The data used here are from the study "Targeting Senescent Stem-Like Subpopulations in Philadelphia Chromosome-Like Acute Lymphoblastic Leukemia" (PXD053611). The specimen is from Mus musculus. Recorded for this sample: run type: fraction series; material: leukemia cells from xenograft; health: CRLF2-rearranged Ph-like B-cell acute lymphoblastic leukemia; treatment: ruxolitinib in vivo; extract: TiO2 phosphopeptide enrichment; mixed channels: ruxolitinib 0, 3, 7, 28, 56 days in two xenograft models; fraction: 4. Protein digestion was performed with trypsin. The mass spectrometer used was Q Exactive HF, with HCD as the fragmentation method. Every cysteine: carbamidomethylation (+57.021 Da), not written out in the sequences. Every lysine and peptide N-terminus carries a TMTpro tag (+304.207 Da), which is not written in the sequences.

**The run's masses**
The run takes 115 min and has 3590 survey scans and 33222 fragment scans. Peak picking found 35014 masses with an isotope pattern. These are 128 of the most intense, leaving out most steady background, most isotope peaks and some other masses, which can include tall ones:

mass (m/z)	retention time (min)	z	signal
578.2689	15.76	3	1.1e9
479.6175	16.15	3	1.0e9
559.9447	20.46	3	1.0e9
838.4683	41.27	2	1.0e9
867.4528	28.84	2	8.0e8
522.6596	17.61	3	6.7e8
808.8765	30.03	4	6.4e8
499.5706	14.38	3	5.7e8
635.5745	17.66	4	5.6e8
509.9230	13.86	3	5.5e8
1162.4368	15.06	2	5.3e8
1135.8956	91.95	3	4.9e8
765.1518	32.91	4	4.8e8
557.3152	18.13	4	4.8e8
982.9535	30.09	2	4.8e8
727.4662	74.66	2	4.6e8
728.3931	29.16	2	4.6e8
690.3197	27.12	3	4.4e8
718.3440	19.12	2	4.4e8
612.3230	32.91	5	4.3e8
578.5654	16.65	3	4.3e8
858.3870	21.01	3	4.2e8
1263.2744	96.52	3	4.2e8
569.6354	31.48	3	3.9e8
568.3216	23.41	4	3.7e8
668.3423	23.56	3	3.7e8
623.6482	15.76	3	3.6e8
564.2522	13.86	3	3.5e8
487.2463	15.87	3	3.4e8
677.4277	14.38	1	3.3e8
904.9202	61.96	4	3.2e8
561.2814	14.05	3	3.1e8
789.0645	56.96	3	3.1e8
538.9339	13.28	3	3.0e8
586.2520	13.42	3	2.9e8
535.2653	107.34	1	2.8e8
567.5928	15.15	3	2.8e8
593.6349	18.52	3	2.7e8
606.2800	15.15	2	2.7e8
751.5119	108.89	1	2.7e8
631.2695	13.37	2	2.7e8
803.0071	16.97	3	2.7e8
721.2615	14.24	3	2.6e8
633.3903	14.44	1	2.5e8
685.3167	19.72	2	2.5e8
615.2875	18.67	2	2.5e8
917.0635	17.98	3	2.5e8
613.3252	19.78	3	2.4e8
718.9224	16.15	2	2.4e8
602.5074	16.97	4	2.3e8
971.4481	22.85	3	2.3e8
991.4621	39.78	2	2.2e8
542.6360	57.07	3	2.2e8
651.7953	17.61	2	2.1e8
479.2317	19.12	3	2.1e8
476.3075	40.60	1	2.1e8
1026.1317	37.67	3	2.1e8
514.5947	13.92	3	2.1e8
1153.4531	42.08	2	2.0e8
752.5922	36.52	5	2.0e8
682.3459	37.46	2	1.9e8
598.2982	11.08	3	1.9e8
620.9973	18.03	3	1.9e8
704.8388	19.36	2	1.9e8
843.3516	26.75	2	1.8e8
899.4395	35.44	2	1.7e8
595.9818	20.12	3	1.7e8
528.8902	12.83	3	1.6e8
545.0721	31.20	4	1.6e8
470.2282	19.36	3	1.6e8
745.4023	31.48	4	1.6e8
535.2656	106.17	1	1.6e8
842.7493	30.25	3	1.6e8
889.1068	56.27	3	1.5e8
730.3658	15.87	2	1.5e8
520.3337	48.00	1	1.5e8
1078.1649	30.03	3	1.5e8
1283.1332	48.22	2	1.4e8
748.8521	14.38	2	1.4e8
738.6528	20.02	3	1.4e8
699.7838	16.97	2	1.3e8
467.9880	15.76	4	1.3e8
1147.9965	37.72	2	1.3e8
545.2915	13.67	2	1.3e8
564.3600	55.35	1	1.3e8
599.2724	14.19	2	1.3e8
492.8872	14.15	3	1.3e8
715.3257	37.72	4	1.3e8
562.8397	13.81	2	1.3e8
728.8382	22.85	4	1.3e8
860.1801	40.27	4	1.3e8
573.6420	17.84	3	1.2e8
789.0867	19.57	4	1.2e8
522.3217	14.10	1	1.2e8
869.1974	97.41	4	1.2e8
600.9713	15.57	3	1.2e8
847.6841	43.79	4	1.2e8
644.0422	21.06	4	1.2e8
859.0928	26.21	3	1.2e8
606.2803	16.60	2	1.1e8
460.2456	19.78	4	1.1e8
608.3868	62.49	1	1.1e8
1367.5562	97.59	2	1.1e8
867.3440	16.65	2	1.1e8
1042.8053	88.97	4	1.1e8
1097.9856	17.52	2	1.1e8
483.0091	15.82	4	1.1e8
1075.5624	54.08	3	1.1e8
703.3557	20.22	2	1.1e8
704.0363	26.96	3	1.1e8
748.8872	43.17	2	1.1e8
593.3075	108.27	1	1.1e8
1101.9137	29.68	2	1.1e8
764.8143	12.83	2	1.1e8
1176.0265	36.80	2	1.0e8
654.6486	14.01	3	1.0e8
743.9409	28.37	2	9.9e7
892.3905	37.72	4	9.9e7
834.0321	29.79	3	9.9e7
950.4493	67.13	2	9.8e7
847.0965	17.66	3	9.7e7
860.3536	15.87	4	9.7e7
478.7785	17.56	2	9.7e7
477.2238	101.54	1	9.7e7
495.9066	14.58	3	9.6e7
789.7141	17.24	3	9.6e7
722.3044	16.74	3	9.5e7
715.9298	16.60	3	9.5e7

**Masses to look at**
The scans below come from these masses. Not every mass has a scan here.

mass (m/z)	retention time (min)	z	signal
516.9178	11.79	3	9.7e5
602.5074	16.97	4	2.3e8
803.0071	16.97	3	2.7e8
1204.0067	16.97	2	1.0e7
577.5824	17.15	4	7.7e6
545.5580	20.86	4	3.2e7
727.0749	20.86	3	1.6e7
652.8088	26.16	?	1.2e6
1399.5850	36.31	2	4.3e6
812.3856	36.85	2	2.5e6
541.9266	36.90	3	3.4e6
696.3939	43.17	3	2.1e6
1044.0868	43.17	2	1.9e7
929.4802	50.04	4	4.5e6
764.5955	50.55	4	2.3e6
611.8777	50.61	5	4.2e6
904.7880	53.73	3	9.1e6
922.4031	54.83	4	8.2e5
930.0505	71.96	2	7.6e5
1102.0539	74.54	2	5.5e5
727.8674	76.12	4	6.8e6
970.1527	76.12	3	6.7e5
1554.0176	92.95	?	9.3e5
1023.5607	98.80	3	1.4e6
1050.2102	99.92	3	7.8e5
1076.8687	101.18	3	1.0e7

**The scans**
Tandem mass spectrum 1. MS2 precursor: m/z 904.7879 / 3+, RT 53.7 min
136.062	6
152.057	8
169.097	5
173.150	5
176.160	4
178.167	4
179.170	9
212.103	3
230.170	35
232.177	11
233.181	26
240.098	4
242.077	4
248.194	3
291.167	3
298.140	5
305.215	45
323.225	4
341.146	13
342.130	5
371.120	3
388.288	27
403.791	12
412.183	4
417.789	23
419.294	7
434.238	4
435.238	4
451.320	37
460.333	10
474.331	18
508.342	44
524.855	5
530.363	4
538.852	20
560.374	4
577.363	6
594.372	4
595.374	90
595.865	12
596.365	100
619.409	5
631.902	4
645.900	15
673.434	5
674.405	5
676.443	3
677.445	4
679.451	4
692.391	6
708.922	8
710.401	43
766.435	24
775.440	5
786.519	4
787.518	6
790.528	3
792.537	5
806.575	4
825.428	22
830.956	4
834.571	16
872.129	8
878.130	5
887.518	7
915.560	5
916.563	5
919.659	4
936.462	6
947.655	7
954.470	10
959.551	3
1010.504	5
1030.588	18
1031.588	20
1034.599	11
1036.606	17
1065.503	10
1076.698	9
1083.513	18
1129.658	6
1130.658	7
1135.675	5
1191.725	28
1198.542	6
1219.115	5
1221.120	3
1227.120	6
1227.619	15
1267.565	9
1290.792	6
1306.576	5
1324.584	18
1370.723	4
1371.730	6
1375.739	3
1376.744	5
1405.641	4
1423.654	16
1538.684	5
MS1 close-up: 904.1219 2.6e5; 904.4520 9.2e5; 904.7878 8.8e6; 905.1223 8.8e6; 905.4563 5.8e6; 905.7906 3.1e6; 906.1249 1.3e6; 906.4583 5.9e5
Assignment: PKIEDVGS(+79.97)DEEDDSGK (99%)
Peak assignments:
ion	m/z
b5^2+	596.365
y3	595.374
cleaved tag	305.215
y2	508.342
y4	710.401
y1	451.320
b5	1191.725
b9-H3PO4^2+	766.435
b2^2+	417.789
y5	825.428
b4^2+	538.852
y10-H3PO4	1324.584
y7	1083.513
b3^2+	474.331
y11-H3PO4	1423.654
b2	834.571
b6^2+	645.900
y7-H2O	1065.503
y6	954.470
y9-H3PO4	1267.565
b4	1076.698
b8-H3PO4^2+	708.922
precursor-H3PO4^3+	872.129
b3	947.655
y6-H2O	936.462
y8	1198.542
y4-H2O	692.391
b6	1290.792
y3-H2O	577.363
b7^2+	674.405
b13-H3PO4^2+	1010.504
y12-H3PO4	1538.684
a3	919.659
b10-H3PO4^2+	830.956
a2	806.575

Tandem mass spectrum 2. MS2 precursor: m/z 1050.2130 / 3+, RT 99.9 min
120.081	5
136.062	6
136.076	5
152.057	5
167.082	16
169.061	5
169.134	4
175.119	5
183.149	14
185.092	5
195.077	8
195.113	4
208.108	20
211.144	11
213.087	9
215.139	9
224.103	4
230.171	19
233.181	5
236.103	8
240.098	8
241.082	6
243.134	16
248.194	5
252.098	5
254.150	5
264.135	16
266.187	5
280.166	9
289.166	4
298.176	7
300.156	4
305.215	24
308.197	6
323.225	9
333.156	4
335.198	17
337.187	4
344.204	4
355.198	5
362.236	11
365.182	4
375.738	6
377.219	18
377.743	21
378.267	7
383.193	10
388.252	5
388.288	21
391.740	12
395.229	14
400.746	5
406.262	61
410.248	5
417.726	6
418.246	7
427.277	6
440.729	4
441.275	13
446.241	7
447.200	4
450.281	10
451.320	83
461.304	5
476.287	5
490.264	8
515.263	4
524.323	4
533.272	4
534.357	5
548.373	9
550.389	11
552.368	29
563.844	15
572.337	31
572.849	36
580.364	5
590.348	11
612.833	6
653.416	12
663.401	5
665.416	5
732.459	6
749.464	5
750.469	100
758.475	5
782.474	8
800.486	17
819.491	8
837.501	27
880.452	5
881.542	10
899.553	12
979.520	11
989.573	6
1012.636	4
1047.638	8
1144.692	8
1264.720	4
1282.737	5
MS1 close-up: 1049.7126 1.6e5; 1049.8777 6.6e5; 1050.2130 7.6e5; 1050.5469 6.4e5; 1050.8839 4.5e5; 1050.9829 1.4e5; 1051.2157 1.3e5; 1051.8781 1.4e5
Assignment: TPSPLALEDT(+79.97)VELSS(+79.97)PPLSPTTK (20%); or TPS(+79.97)PLALEDT(+79.97)VELSSPPLSPTTK (20%); or TPS(+79.97)PLALEDTVELSS(+79.97)PPLSPTTK (15%); or TPSPLALEDTVELS(+79.97)S(+79.97)PPLSPTTK (15%); or other (30%)
The site of the modification is ambiguous.
Peak assignments, assuming the first:
ion	m/z
y4	750.469
y1	451.320
b1	406.262
y8^2+	572.849
b3-H2O	572.337
y2	552.368
y5	837.501
cleaved tag	305.215
b5	800.486
internal-LE	243.134
internal-PS-H2O	167.082
y8-H2O^2+	563.844
internal-PSPL	395.229
internal-PL-CO	183.149
y3	653.416
internal-PL	211.144
b3	590.348
internal-SPL-H2O	280.166
internal-LE-CO	215.139
b5-H2O	782.474
y5-H2O	819.491
y7	1047.638
y8	1144.692
internal-SPL	298.176
a1	378.267
internal-PPL	308.197
y4-H2O	732.459
y4^2+	375.738
y5-H2O^2+	410.248
internal-PS	185.092
y2-H2O	534.357
internal-PP	195.113
y7^2+	524.323
internal-PTT	300.156

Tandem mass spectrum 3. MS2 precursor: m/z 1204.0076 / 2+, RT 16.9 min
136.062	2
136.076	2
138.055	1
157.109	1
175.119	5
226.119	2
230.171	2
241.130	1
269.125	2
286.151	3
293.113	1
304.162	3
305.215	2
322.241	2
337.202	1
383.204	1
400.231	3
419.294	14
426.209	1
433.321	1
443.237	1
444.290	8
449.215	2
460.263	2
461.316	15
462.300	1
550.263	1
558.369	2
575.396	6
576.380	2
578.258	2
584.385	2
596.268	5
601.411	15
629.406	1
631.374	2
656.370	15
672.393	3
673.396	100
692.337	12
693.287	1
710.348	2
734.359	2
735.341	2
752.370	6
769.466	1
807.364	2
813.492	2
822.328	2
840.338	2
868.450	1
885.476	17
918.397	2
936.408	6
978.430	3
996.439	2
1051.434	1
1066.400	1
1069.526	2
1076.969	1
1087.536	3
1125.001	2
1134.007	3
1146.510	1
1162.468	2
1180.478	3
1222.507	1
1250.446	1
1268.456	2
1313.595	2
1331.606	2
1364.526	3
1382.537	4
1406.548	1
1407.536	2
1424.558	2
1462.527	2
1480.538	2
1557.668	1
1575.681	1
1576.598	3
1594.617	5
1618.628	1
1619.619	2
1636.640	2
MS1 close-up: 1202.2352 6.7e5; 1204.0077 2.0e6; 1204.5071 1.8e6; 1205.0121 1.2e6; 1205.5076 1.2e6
Assignment: RPDPDS(+79.97)DEDEDYERER (99%)
Peak assignments:
ion	m/z
b3	673.396
b5	885.476
b1	461.316
b3-NH3	656.370
y5	752.370
y1	175.119
y2	304.162
y2-H2O	286.151
y7-H2O	978.430
b7-H3PO4	1069.526
y5-NH3	735.341
b9-H3PO4	1313.595
y5-H2O	734.359
y3	460.263
b2	558.369
y11-H3PO4	1424.558
y7	996.439
immonium Y	136.076
internal-YERE	578.258
y13-H3PO4	1636.640
cleaved tag	305.215
internal-YER	449.215
b5-NH3	868.450
y1-H2O	157.109
y9-H2O	1222.507
b11-H3PO4	1557.668
a1	433.321
internal-YE	293.113
y3-NH3	443.237

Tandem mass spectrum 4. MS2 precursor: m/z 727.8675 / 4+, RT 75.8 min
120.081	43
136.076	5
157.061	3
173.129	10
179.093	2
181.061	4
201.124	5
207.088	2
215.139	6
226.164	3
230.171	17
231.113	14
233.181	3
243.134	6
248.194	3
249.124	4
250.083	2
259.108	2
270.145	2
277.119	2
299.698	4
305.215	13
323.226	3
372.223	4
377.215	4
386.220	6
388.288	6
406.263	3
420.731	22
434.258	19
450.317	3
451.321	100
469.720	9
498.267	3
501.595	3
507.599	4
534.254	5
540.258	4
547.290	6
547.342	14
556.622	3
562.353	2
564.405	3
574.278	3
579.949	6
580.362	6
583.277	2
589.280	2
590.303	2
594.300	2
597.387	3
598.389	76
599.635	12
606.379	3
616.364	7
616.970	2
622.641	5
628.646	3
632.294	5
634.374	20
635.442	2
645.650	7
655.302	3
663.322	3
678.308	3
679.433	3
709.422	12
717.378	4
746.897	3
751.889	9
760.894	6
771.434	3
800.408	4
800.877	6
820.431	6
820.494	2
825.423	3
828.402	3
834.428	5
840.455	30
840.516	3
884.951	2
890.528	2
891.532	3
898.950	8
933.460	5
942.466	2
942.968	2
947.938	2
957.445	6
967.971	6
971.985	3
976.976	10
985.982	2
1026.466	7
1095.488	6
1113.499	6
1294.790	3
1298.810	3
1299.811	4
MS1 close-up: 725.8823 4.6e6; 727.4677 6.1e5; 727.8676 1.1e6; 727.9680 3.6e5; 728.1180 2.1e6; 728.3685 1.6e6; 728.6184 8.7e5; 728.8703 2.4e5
Assignment: ELSHS(+79.97)PPRENSFESSLEFK (99%)
Peak assignments:
ion	m/z
y1	451.321
y2	598.389
immonium F	120.081
b5-H3PO4	840.455
b5-H3PO4^2+	420.731
b3	634.374
b1	434.258
b2	547.342
cleaved tag	305.215
y3-H2O	709.422
internal-LS-CO	173.129
b5^2+	469.720
b13-H3PO4^2+	898.950
b15-NH3^2+	1026.466
b3-H2O	616.364
internal-LE	243.134
b4^2+	386.220
internal-LE-CO	215.139
b11-H2O^2+	800.877
b11-H3PO4^2+	760.894
b12-H3PO4^2+	834.428
b13^3+	632.294
internal-LS	201.124
y2^2+	299.698
b4-H2O^2+	377.215
b10-H3PO4^2+	717.378
internal-FE-CO	249.124
b11^3+	540.258
b4	771.434
y1^2+	226.164
a3	606.379
a1	406.263
y4	840.516
b14-H3PO4^2+ isotope	942.968
b15-H3PO4^2+	985.982
internal-FE-H2O	259.108
b13^2+	947.938
b12^3+	589.280
internal-FE	277.119
internal-PPREN	594.300
b14-H3PO4^2+	942.466

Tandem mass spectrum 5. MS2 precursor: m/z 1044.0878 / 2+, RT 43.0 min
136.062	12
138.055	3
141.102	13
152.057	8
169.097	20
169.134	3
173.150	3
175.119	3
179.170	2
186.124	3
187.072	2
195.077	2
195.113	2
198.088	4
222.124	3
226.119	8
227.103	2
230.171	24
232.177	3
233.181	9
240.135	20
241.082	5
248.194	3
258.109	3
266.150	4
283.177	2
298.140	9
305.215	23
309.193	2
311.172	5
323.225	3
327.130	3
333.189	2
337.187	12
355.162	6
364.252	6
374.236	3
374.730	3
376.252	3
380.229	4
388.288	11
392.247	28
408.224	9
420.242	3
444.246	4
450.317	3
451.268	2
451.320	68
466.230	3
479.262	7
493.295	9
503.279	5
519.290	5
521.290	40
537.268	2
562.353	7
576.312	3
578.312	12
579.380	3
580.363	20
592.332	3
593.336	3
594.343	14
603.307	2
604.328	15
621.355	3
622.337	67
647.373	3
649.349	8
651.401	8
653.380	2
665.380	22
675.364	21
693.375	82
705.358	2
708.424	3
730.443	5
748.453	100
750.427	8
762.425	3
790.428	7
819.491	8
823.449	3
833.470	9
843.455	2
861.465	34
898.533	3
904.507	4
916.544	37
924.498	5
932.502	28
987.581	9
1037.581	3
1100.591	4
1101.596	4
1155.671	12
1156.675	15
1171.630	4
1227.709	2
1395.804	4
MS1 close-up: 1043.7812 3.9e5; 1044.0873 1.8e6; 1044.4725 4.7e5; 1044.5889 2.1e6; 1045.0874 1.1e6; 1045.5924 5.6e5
Assignment: SETAPAAPAAPAPAEK (99%)
Peak assignments:
ion	m/z
y4	748.453
b4	693.375
y1	451.320
b3	622.337
b2	521.290
y6	916.544
b6	861.465
b7	932.502
b1	392.247
cleaved tag	305.215
a4	665.380
b4-H2O	675.364
y2	580.363
internal-APA	240.135
internal-AP	169.097
b3-H2O	604.328
y9 isotope	1156.675
a3	594.343
internal-AP-CO	141.102
y9	1155.671
internal-PAAP	337.187
y7	987.581
a2	493.295
internal-PAAPA	408.224
internal-PAE	298.140
a6	833.470
y5	819.491
y3	651.401
b5	790.428
internal-PAAPAA	479.262
y2-H2O	562.353
a1	364.252
b2-H2O	503.279
internal-APAA	311.172
y4-H2O	730.443
internal-PAP	266.150
a7	904.507
b10	1171.630
b9 isotope	1101.596
b9	1100.591
internal-PAPAE	466.230
y6-H2O	898.533
b6-H2O	843.455

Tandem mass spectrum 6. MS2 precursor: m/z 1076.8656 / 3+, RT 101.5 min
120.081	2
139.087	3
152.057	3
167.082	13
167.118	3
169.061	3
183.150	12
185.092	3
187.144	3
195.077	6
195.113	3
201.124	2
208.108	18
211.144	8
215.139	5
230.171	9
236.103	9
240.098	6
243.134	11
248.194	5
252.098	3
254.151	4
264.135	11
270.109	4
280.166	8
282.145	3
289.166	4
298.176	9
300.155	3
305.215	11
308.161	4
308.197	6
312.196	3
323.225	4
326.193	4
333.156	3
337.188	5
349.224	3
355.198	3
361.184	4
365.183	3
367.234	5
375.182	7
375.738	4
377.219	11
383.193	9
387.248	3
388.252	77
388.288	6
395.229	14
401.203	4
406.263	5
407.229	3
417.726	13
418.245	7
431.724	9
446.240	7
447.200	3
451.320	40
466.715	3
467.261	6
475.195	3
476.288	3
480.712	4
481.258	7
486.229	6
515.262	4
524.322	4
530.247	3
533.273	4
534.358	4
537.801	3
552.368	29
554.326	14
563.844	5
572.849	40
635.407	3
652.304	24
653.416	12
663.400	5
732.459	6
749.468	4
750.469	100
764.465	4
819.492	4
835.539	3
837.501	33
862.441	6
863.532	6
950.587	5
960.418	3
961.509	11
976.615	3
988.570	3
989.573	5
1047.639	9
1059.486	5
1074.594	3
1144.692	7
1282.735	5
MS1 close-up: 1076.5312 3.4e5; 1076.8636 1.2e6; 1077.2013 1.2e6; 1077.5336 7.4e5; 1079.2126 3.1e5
Assignment: T(+79.97)PS(+79.97)PLALEDTVELSS(+79.97)PPLSPTTK (50%); or T(+79.97)PS(+79.97)PLALEDTVELS(+79.97)SPPLSPTTK (25%); or T(+79.97)PS(+79.97)PLALEDT(+79.97)VELSSPPLSPTTK (25%)
The site of the modification is ambiguous.
Peak assignments, assuming the first:
ion	m/z
y4	750.469
y1	451.320
y8^2+	572.849
y5	837.501
y2	552.368
b3-H3PO4	652.304
internal-PPLS	395.229
y3	653.416
cleaved tag	305.215
internal-PLS	298.176
y7	1047.639
internal-PLS-H2O	280.166
y8	1144.692
y4-H2O	732.459
b1	486.229
internal-PPL	308.197
b5-H3PO4	862.441
y6	950.587
y8-H2O^2+	563.844
y4^2+	375.738
y5-H2O	819.492
y7^2+	524.322
y2-H2O	534.358
internal-PTT	300.155
b5	960.418
y3-H2O	635.407
internal-PS(+79.97)PL	475.195
internal-PTT-H2O	282.145

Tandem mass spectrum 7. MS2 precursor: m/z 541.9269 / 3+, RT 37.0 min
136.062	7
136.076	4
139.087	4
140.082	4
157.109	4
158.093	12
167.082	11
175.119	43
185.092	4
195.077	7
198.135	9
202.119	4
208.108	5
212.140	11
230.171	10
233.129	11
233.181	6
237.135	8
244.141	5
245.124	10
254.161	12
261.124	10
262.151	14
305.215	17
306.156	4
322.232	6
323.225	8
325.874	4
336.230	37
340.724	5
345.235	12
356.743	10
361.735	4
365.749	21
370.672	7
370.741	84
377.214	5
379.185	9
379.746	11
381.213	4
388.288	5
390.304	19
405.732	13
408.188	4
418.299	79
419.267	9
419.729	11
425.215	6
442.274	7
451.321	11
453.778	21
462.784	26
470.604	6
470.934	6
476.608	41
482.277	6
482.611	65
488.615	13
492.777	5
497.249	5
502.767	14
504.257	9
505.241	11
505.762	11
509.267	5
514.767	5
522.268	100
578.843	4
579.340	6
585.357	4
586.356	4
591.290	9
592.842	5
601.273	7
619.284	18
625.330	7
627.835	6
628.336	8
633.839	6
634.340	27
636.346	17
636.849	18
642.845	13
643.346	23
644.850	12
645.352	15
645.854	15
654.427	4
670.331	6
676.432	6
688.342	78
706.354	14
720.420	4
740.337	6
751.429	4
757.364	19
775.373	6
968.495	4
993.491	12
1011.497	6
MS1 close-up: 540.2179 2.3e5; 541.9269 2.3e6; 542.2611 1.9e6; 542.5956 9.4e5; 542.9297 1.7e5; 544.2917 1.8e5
Assignment: LPRS(+79.97)PS(+79.97)PYSR (99%)
Peak assignments:
ion	m/z
y4	522.268
b4-H3PO4^2+	370.741
b1	418.299
y6-H3PO4	688.342
y1	175.119
b3^2+	336.230
a1	390.304
cleaved tag	305.215
b6-H3PO4^2+	502.767
y2	262.151
y1-NH3	158.093
internal-PR	254.161
internal-PY-CO	233.129
y4-NH3	505.241
b4^2+	419.729
internal-PY	261.124
y2-NH3	245.124
y4-H2O	504.257
y5-H3PO4	591.290
b5-H3PO4^2+	419.267
y3	425.215
precursor-H3PO4^3+	509.267
y2-H2O	244.141
y3-NH3	408.188
b3-NH3	654.427
immonium Y	136.076
y1-H2O	157.109

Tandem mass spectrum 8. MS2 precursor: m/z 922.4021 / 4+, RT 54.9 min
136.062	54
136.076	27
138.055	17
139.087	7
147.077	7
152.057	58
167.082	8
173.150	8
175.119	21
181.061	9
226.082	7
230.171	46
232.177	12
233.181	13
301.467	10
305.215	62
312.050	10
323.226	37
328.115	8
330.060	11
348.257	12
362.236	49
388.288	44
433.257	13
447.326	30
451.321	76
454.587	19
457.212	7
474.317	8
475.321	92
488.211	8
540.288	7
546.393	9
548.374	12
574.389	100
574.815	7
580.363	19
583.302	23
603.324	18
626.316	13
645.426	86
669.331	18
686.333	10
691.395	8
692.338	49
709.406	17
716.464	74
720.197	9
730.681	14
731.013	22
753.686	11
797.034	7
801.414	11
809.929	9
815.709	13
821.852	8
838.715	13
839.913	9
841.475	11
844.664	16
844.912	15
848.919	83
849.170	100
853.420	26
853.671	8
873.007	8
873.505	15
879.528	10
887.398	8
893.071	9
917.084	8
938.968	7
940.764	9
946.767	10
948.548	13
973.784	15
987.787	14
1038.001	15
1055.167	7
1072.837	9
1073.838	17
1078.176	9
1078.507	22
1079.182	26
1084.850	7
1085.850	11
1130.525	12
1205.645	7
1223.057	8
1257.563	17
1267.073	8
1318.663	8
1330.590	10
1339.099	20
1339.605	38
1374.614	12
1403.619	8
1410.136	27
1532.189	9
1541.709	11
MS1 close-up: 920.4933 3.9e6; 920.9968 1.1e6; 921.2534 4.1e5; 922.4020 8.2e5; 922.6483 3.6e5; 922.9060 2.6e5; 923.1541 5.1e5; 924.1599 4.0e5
Assignment: GLVAAYS(+79.97)GES(+79.97)DS(+79.97)EEEQERGGPEREEK (95%)
Peak assignments:
ion	m/z
b3	574.389
b2	475.321
b4	645.426
y1	451.321
b5	716.464
cleaved tag	305.215
b1	362.236
a2	447.326
immonium Y	136.076
y12^3+	583.302
y9^3+	454.587
y2	580.363
y14^3+	669.331
y8^2+	603.324
y3	709.406
y15-H3PO4^2+	1038.001
b7-H3PO4	948.548
y13^3+	626.316
y4^2+	433.257
y11-NH3^2+	801.414
b6	879.528
a3	546.393
y11^2+	809.929
y3-H2O	691.395
y11^3+	540.288
y8	1205.645
y13^2+	938.968
y7^2+	574.815

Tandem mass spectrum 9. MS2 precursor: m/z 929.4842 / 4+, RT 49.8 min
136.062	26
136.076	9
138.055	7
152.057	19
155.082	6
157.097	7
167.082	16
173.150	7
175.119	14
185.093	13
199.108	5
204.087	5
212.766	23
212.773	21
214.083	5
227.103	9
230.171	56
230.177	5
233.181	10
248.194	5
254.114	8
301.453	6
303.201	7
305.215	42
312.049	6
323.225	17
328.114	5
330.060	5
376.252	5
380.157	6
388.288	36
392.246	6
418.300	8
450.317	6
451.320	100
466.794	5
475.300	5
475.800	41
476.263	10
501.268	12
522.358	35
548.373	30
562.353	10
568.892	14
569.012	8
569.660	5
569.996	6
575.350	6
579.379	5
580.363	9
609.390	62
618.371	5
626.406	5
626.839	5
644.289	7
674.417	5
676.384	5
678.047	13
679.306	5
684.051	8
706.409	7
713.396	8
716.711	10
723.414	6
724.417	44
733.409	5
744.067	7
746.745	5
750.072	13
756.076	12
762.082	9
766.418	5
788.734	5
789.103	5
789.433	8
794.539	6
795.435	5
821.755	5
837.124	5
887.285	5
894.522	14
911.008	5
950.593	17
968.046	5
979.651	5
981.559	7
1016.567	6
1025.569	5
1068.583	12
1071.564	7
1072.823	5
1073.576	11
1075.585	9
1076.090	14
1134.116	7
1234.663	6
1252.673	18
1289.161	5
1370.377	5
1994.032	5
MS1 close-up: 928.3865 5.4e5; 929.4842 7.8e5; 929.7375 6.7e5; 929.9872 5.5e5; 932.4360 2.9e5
Assignment: GKSS(+79.97)PKENPDDSEVPSSSGIDSAK (75%); or GKS(+79.97)SPKENPDDSEVPSSSGIDSAK (20%)
The site of the modification is ambiguous.
Peak assignments, assuming the first:
ion	m/z
y1	451.320
y3	609.390
y4	724.417
cleaved tag	305.215
b4-H3PO4^2+	475.800
y2	522.358
y10	1252.673
b4-H3PO4	950.593
y6	894.522
y8	1068.583
b11^3+	716.711
y4-H2O	706.409
y7	981.559
b2	794.539
b7^3+ isotope	569.996
y10-H2O	1234.663
b13^3+	788.734
b11-H3PO4^2+	1025.569
b8^2+	911.008
internal-PDD	328.114
y10^2+	626.839
b14^3+	821.755
b7^3+	569.660

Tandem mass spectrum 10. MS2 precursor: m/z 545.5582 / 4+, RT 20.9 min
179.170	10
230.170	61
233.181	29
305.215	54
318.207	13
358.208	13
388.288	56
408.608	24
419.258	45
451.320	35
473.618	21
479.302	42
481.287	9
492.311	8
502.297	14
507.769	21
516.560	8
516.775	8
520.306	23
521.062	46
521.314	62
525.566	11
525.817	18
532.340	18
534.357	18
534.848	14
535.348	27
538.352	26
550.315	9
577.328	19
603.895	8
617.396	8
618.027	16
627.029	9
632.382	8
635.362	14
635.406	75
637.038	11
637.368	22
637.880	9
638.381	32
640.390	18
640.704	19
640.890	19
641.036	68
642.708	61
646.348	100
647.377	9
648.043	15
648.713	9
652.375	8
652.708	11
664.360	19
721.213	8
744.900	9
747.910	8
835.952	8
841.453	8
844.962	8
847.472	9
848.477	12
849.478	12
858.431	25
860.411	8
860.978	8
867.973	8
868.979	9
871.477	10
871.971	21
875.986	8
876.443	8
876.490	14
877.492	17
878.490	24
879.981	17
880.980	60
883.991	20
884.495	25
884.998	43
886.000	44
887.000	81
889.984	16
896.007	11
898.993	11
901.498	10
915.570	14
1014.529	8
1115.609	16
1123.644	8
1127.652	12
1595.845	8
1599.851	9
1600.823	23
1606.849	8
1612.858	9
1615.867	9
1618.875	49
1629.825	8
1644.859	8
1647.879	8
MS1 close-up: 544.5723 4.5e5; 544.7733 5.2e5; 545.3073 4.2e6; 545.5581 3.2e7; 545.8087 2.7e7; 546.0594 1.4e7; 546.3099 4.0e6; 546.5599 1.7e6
Assignment: NTGS(+79.97)PDRKPSK (99%)
Peak assignments:
ion	m/z
b4-H3PO4	646.348
y3	635.406
precursor-H3PO4^4+ isotope	521.314
y10^2+	880.980
cleaved tag	305.215
precursor-H3PO4^4+	521.062
b1	419.258
y7^3+	479.302
y1	451.320
y2	538.352
b6-H3PO4	858.431
y5^3+	408.608
b2	520.306
b7-H3PO4^2+	507.769
y10-H2O^2+	871.971
b3	577.328
y4^2+	534.357
b2-H2O	502.297
y3^2+	318.207
b7-H3PO4	1014.529
y3-H2O	617.396
a2	492.311
y5-NH3^2+	603.895

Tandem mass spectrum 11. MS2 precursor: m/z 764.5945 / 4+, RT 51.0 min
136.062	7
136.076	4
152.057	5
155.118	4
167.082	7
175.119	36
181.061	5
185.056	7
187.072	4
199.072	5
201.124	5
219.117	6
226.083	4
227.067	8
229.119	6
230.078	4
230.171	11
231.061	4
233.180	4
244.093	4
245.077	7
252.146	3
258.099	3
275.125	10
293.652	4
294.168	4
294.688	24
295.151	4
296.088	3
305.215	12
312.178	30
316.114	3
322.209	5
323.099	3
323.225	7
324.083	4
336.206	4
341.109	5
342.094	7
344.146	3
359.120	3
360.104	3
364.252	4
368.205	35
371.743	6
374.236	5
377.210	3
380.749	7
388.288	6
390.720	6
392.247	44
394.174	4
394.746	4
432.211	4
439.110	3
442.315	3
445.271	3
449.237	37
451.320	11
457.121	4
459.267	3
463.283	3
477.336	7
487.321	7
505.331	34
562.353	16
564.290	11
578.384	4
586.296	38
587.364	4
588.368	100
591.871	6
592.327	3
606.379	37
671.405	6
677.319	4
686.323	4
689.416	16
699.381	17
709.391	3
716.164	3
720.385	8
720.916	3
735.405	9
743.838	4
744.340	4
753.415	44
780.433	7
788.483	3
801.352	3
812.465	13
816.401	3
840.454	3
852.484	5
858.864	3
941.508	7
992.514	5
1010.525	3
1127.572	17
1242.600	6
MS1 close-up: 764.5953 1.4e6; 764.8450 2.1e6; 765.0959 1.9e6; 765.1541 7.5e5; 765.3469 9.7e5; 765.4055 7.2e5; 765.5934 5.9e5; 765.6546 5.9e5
Assignment: SLTM(+15.99)VEDNEDDDEDGEELLHHHR (99%)
Peak assignments:
ion	m/z
b3-H2O	588.368
b4	753.415
b1	392.247
y4	586.296
y3	449.237
b3	606.379
y1	175.119
b2	505.331
y2	312.178
y5	699.381
y9	1127.572
b4-CH4SO	689.416
y6	812.465
cleaved tag	305.215
y9^2+	564.290
internal-HH	275.125
b4-H2O	735.405
internal-ED-H2O	227.067
y7	941.508
b2-H2O	487.321
internal-ED	245.077
a2	477.336
internal-EDD-H2O	342.094
internal-VE	229.119
y10	1242.600
b5	852.484
internal-EDN-H2O	341.109
internal-VE-CO	201.124
y12^2+ isotope	744.340
y2-H2O	294.168
internal-GE	187.072
internal-DD	231.061
a3	578.384
y12^2+	743.838
y11^2+	686.323
y11-H2O^2+	677.319
a1	364.252
internal-NE	244.093
internal-NE-H2O	226.083
y2-NH3	295.151
internal-DN	230.078
y4^2+	293.652
y3-NH3	432.211
b5-CH4SO	788.483
internal-EDD	360.104
y13^2+	801.352
internal-EDN	359.120
y14^2+	858.864
internal-GEE	316.114
internal-VED	344.146

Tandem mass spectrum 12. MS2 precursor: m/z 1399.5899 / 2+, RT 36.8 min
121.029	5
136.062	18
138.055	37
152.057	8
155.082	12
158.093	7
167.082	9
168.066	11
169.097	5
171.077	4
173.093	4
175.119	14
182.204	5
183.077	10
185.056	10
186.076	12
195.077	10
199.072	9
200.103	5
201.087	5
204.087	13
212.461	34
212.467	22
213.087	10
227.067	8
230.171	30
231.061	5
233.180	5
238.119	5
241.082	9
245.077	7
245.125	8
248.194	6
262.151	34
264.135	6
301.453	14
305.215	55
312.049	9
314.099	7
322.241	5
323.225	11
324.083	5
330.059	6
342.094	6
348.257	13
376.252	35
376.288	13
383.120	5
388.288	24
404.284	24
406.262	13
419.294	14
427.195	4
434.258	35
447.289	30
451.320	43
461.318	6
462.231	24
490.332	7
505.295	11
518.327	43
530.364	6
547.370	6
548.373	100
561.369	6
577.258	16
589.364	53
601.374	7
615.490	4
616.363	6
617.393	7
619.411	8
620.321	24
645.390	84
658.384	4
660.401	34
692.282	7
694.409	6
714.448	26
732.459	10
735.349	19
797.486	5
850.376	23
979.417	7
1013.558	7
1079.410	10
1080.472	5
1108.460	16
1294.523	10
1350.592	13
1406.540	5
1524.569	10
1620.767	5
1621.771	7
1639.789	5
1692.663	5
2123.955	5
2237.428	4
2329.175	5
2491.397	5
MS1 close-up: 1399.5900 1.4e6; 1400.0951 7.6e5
Assignment: EADDDEEADDDVSEM(+15.99)PS(+79.97)PK (85%); or EADDDEEADDDVS(+79.97)EM(+15.99)PSPK (10%)
The site of the modification is ambiguous.
Peak assignments, assuming the first:
ion	m/z
y2	548.373
cleaved tag	305.215
y1	451.320
b1	434.258
y4-H3PO4	714.448
b3	620.321
b5	850.376
b4	735.349
b7	1108.460
precursor-H3PO4^2+	1350.592
a1	406.262
b2	505.295
b11	1524.569
b9	1294.523
y3-H3PO4	617.393
b6	979.417
y2-H2O	530.364
b13-H2O	1692.663
a7	1080.472

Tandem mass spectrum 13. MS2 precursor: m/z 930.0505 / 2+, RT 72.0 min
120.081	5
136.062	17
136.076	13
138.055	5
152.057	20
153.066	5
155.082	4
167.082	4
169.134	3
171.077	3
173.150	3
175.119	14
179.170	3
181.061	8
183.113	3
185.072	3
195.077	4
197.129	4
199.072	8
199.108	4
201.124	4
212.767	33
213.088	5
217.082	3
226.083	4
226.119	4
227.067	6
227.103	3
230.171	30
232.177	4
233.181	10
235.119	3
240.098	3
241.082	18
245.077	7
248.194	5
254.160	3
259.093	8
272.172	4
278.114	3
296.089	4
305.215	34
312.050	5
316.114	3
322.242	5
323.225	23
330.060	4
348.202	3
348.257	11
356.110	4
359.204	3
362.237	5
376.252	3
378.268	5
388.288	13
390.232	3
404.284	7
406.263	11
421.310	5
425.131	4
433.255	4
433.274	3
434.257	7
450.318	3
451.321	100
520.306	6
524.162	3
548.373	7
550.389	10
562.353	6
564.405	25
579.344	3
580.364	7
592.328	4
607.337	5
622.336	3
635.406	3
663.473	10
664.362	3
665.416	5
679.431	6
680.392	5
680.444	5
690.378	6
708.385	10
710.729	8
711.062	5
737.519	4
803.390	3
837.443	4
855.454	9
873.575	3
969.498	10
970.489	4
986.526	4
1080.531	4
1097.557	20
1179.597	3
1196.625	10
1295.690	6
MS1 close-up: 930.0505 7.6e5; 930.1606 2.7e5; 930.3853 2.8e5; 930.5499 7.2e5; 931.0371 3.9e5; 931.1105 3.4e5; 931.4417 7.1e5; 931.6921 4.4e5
Assignment: TNSTFNQVVLK (99%)
Peak assignments:
ion	m/z
y1	451.321
cleaved tag	305.215
y2	564.405
b7	1097.557
b1	406.263
b4	708.385
b8	1196.625
b6	969.498
y3	663.473
b5	855.454
b9	1295.690
b2	520.306
b4-H2O	690.378
a4	680.392
immonium F	120.081
a1	378.268
b3	607.337
b7-NH3	1080.531
b5-H2O	837.443
b8-NH3	1179.597
a3	579.344
y5-NH3	873.575

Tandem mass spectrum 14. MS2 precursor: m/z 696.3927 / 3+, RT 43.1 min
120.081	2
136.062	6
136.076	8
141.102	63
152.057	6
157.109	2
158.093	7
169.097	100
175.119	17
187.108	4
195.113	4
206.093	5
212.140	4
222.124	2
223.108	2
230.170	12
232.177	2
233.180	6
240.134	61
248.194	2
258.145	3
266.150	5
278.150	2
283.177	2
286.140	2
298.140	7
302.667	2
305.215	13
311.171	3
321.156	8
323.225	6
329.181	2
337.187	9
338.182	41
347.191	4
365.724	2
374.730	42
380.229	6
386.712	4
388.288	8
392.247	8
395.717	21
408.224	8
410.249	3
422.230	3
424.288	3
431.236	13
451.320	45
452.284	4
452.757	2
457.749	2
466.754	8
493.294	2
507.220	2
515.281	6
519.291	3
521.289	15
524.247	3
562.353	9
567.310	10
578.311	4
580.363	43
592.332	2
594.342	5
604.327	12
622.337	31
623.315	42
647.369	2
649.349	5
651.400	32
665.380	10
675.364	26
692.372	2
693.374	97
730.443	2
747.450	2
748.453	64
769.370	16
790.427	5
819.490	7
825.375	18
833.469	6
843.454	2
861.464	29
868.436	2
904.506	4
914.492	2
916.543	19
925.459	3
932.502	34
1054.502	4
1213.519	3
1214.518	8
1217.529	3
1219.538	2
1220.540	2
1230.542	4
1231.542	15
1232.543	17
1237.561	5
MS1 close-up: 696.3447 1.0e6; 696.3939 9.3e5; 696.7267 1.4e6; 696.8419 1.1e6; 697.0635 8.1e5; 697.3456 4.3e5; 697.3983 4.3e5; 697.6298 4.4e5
The same neutral mass as scan 5, at another charge and at about the same time. Shared peaks include scan 5's b6, b7, y1, y2, y3, y4, y5 and y6.
Assignment: SETAPAAPAAPAPAEK (99%)
Peak assignments:
ion	m/z
internal-AP	169.097
b4	693.374
y4	748.453
internal-AP-CO	141.102
internal-APA	240.134
y1	451.320
y2	580.363
y4^2+	374.730
b7	932.502
y3	651.400
b3	622.337
b6	861.464
b4-H2O	675.364
y6	916.543
b2	521.289
cleaved tag	305.215
b3-H2O	604.327
a4	665.380
y2-H2O	562.353
internal-PAAP	337.187
internal-PAAPA	408.224
b1	392.247
y5	819.490
internal-PAE	298.140
a6	833.469
b5	790.427
internal-PAP	266.150
a3	594.342
a7	904.506
internal-APAA	311.171
y5^2+	410.249
y4-H2O	730.443
a2	493.294
b7-H2O	914.492
b6-H2O	843.454
y4-H2O^2+	365.724

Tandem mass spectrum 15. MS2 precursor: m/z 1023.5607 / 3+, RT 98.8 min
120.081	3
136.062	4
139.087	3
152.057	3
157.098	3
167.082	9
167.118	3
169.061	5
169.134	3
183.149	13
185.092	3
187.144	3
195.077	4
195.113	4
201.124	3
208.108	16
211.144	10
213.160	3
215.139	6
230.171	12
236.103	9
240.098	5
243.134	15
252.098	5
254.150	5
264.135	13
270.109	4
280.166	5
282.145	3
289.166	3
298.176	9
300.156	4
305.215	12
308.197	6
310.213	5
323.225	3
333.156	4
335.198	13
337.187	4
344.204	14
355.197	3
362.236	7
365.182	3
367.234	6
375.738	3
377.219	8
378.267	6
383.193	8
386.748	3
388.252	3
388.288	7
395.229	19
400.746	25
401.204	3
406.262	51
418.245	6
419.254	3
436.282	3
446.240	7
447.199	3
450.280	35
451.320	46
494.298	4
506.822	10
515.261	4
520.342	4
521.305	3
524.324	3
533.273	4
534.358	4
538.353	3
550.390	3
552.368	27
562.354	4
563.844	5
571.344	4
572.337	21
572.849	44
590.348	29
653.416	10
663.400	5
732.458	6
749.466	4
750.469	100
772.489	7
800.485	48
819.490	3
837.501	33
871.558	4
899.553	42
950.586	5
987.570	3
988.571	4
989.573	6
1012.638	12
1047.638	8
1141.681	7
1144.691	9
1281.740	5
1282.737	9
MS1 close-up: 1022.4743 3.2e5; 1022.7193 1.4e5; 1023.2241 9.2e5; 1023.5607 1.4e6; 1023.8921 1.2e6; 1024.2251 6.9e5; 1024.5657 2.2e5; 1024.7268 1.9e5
Assignment: TPSPLALEDTVELSS(+79.97)PPLSPTTK (35%); or TPSPLALEDT(+79.97)VELSSPPLSPTTK (30%); or TPSPLALEDTVELS(+79.97)SPPLSPTTK (20%)
The site of the modification is ambiguous.
Peak assignments, assuming the first:
ion	m/z
y4	750.469
b1	406.262
b5	800.485
y1	451.320
y8^2+	572.849
y5	837.501
b3	590.348
y2	552.368
b3-H2O	572.337
internal-PSPL	395.229
internal-LE	243.134
internal-PSP-H2O	264.135
internal-PL-CO	183.149
cleaved tag	305.215
y3	653.416
internal-PL	211.144
internal-SPL	298.176
y8	1144.691
internal-PS-H2O	167.082
y7	1047.638
a5	772.489
internal-LE-CO	215.139
internal-PPL	308.197
y4-H2O	732.458
a1	378.267
internal-SPL-H2O	280.166
y6	950.586
y8-H2O^2+	563.844
y2-H2O	534.358
internal-PP	195.113
internal-PTT	300.156
a3	562.354
y4^2+	375.738
internal-PSP	282.145
y7^2+	524.324
internal-PS	185.092
y5-H2O	819.490
internal-PP-CO	167.118
internal-TV	201.124
y5^2+	419.254
internal-PS-CO	157.098

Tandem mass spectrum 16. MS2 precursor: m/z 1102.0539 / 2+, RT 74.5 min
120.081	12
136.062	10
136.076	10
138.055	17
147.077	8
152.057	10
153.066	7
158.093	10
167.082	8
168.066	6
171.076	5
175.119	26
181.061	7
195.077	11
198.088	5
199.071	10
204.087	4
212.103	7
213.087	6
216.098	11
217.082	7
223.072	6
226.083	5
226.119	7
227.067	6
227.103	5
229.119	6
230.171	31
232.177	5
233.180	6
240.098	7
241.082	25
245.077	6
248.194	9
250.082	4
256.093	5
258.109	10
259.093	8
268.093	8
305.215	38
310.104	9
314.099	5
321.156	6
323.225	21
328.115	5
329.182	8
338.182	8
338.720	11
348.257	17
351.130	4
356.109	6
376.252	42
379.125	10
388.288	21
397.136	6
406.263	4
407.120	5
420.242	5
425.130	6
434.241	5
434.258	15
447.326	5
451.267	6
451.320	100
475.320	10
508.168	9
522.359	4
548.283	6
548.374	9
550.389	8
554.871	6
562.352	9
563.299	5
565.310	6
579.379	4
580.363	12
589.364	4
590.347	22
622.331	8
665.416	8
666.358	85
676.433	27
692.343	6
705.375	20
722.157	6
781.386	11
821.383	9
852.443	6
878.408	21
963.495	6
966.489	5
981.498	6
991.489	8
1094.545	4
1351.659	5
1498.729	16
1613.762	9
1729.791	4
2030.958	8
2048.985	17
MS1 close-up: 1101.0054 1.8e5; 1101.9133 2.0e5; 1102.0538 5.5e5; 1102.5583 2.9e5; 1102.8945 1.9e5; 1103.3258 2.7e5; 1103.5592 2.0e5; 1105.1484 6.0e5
Assignment: AVDDFNQQSLDTNLYR (99%)
Peak assignments:
ion	m/z
y5	666.358
b1	376.252
cleaved tag	305.215
y1	175.119
b3	590.347
b4	705.375
a1	348.257
y12	1498.729
immonium F	120.081
y6	781.386
b2	475.320
immonium Y	136.076
y1-NH3	158.093
a3	562.352
y13	1613.762
internal-QSL	329.182
y2	338.182
y8	981.498
b5	852.443
y8-H2O	963.495
y2-NH3	321.156
y4	565.310
y4-NH3	548.283
y3	451.267
a2	447.326
y3-NH3	434.241
y11	1351.659
b6	966.489
b7	1094.545

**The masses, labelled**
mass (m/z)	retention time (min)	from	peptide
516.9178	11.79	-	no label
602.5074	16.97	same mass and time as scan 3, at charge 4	RPDPDS(+79.97)DEDEDYERER
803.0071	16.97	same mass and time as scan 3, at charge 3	RPDPDS(+79.97)DEDEDYERER
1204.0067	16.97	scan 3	RPDPDS(+79.97)DEDEDYERER
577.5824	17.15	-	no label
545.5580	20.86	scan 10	NTGS(+79.97)PDRKPSK
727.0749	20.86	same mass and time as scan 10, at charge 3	NTGS(+79.97)PDRKPSK
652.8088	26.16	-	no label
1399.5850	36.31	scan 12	EADDDEEADDDVSEM(+15.99)PS(+79.97)PK (site uncertain)
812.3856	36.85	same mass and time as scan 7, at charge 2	LPRS(+79.97)PS(+79.97)PYSR
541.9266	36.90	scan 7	LPRS(+79.97)PS(+79.97)PYSR
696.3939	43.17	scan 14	SETAPAAPAAPAPAEK
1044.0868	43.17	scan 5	SETAPAAPAAPAPAEK
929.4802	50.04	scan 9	GKSS(+79.97)PKENPDDSEVPSSSGIDSAK (site uncertain)
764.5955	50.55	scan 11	SLTM(+15.99)VEDNEDDDEDGEELLHHHR
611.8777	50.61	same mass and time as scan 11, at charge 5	SLTM(+15.99)VEDNEDDDEDGEELLHHHR
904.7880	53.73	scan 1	PKIEDVGS(+79.97)DEEDDSGK
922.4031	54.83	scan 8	GLVAAYS(+79.97)GES(+79.97)DS(+79.97)EEEQERGGPEREEK
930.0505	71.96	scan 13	TNSTFNQVVLK
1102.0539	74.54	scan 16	AVDDFNQQSLDTNLYR
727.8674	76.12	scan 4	ELSHS(+79.97)PPRENSFESSLEFK
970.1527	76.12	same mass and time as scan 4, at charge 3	ELSHS(+79.97)PPRENSFESSLEFK
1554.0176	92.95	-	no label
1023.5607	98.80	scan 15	TPSPLALEDTVELSS(+79.97)PPLSPTTK (site uncertain)
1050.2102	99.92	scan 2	TPSPLALEDT(+79.97)VELSS(+79.97)PPLSPTTK (only a guess)
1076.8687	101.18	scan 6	T(+79.97)PS(+79.97)PLALEDTVELSS(+79.97)PPLSPTTK (site uncertain)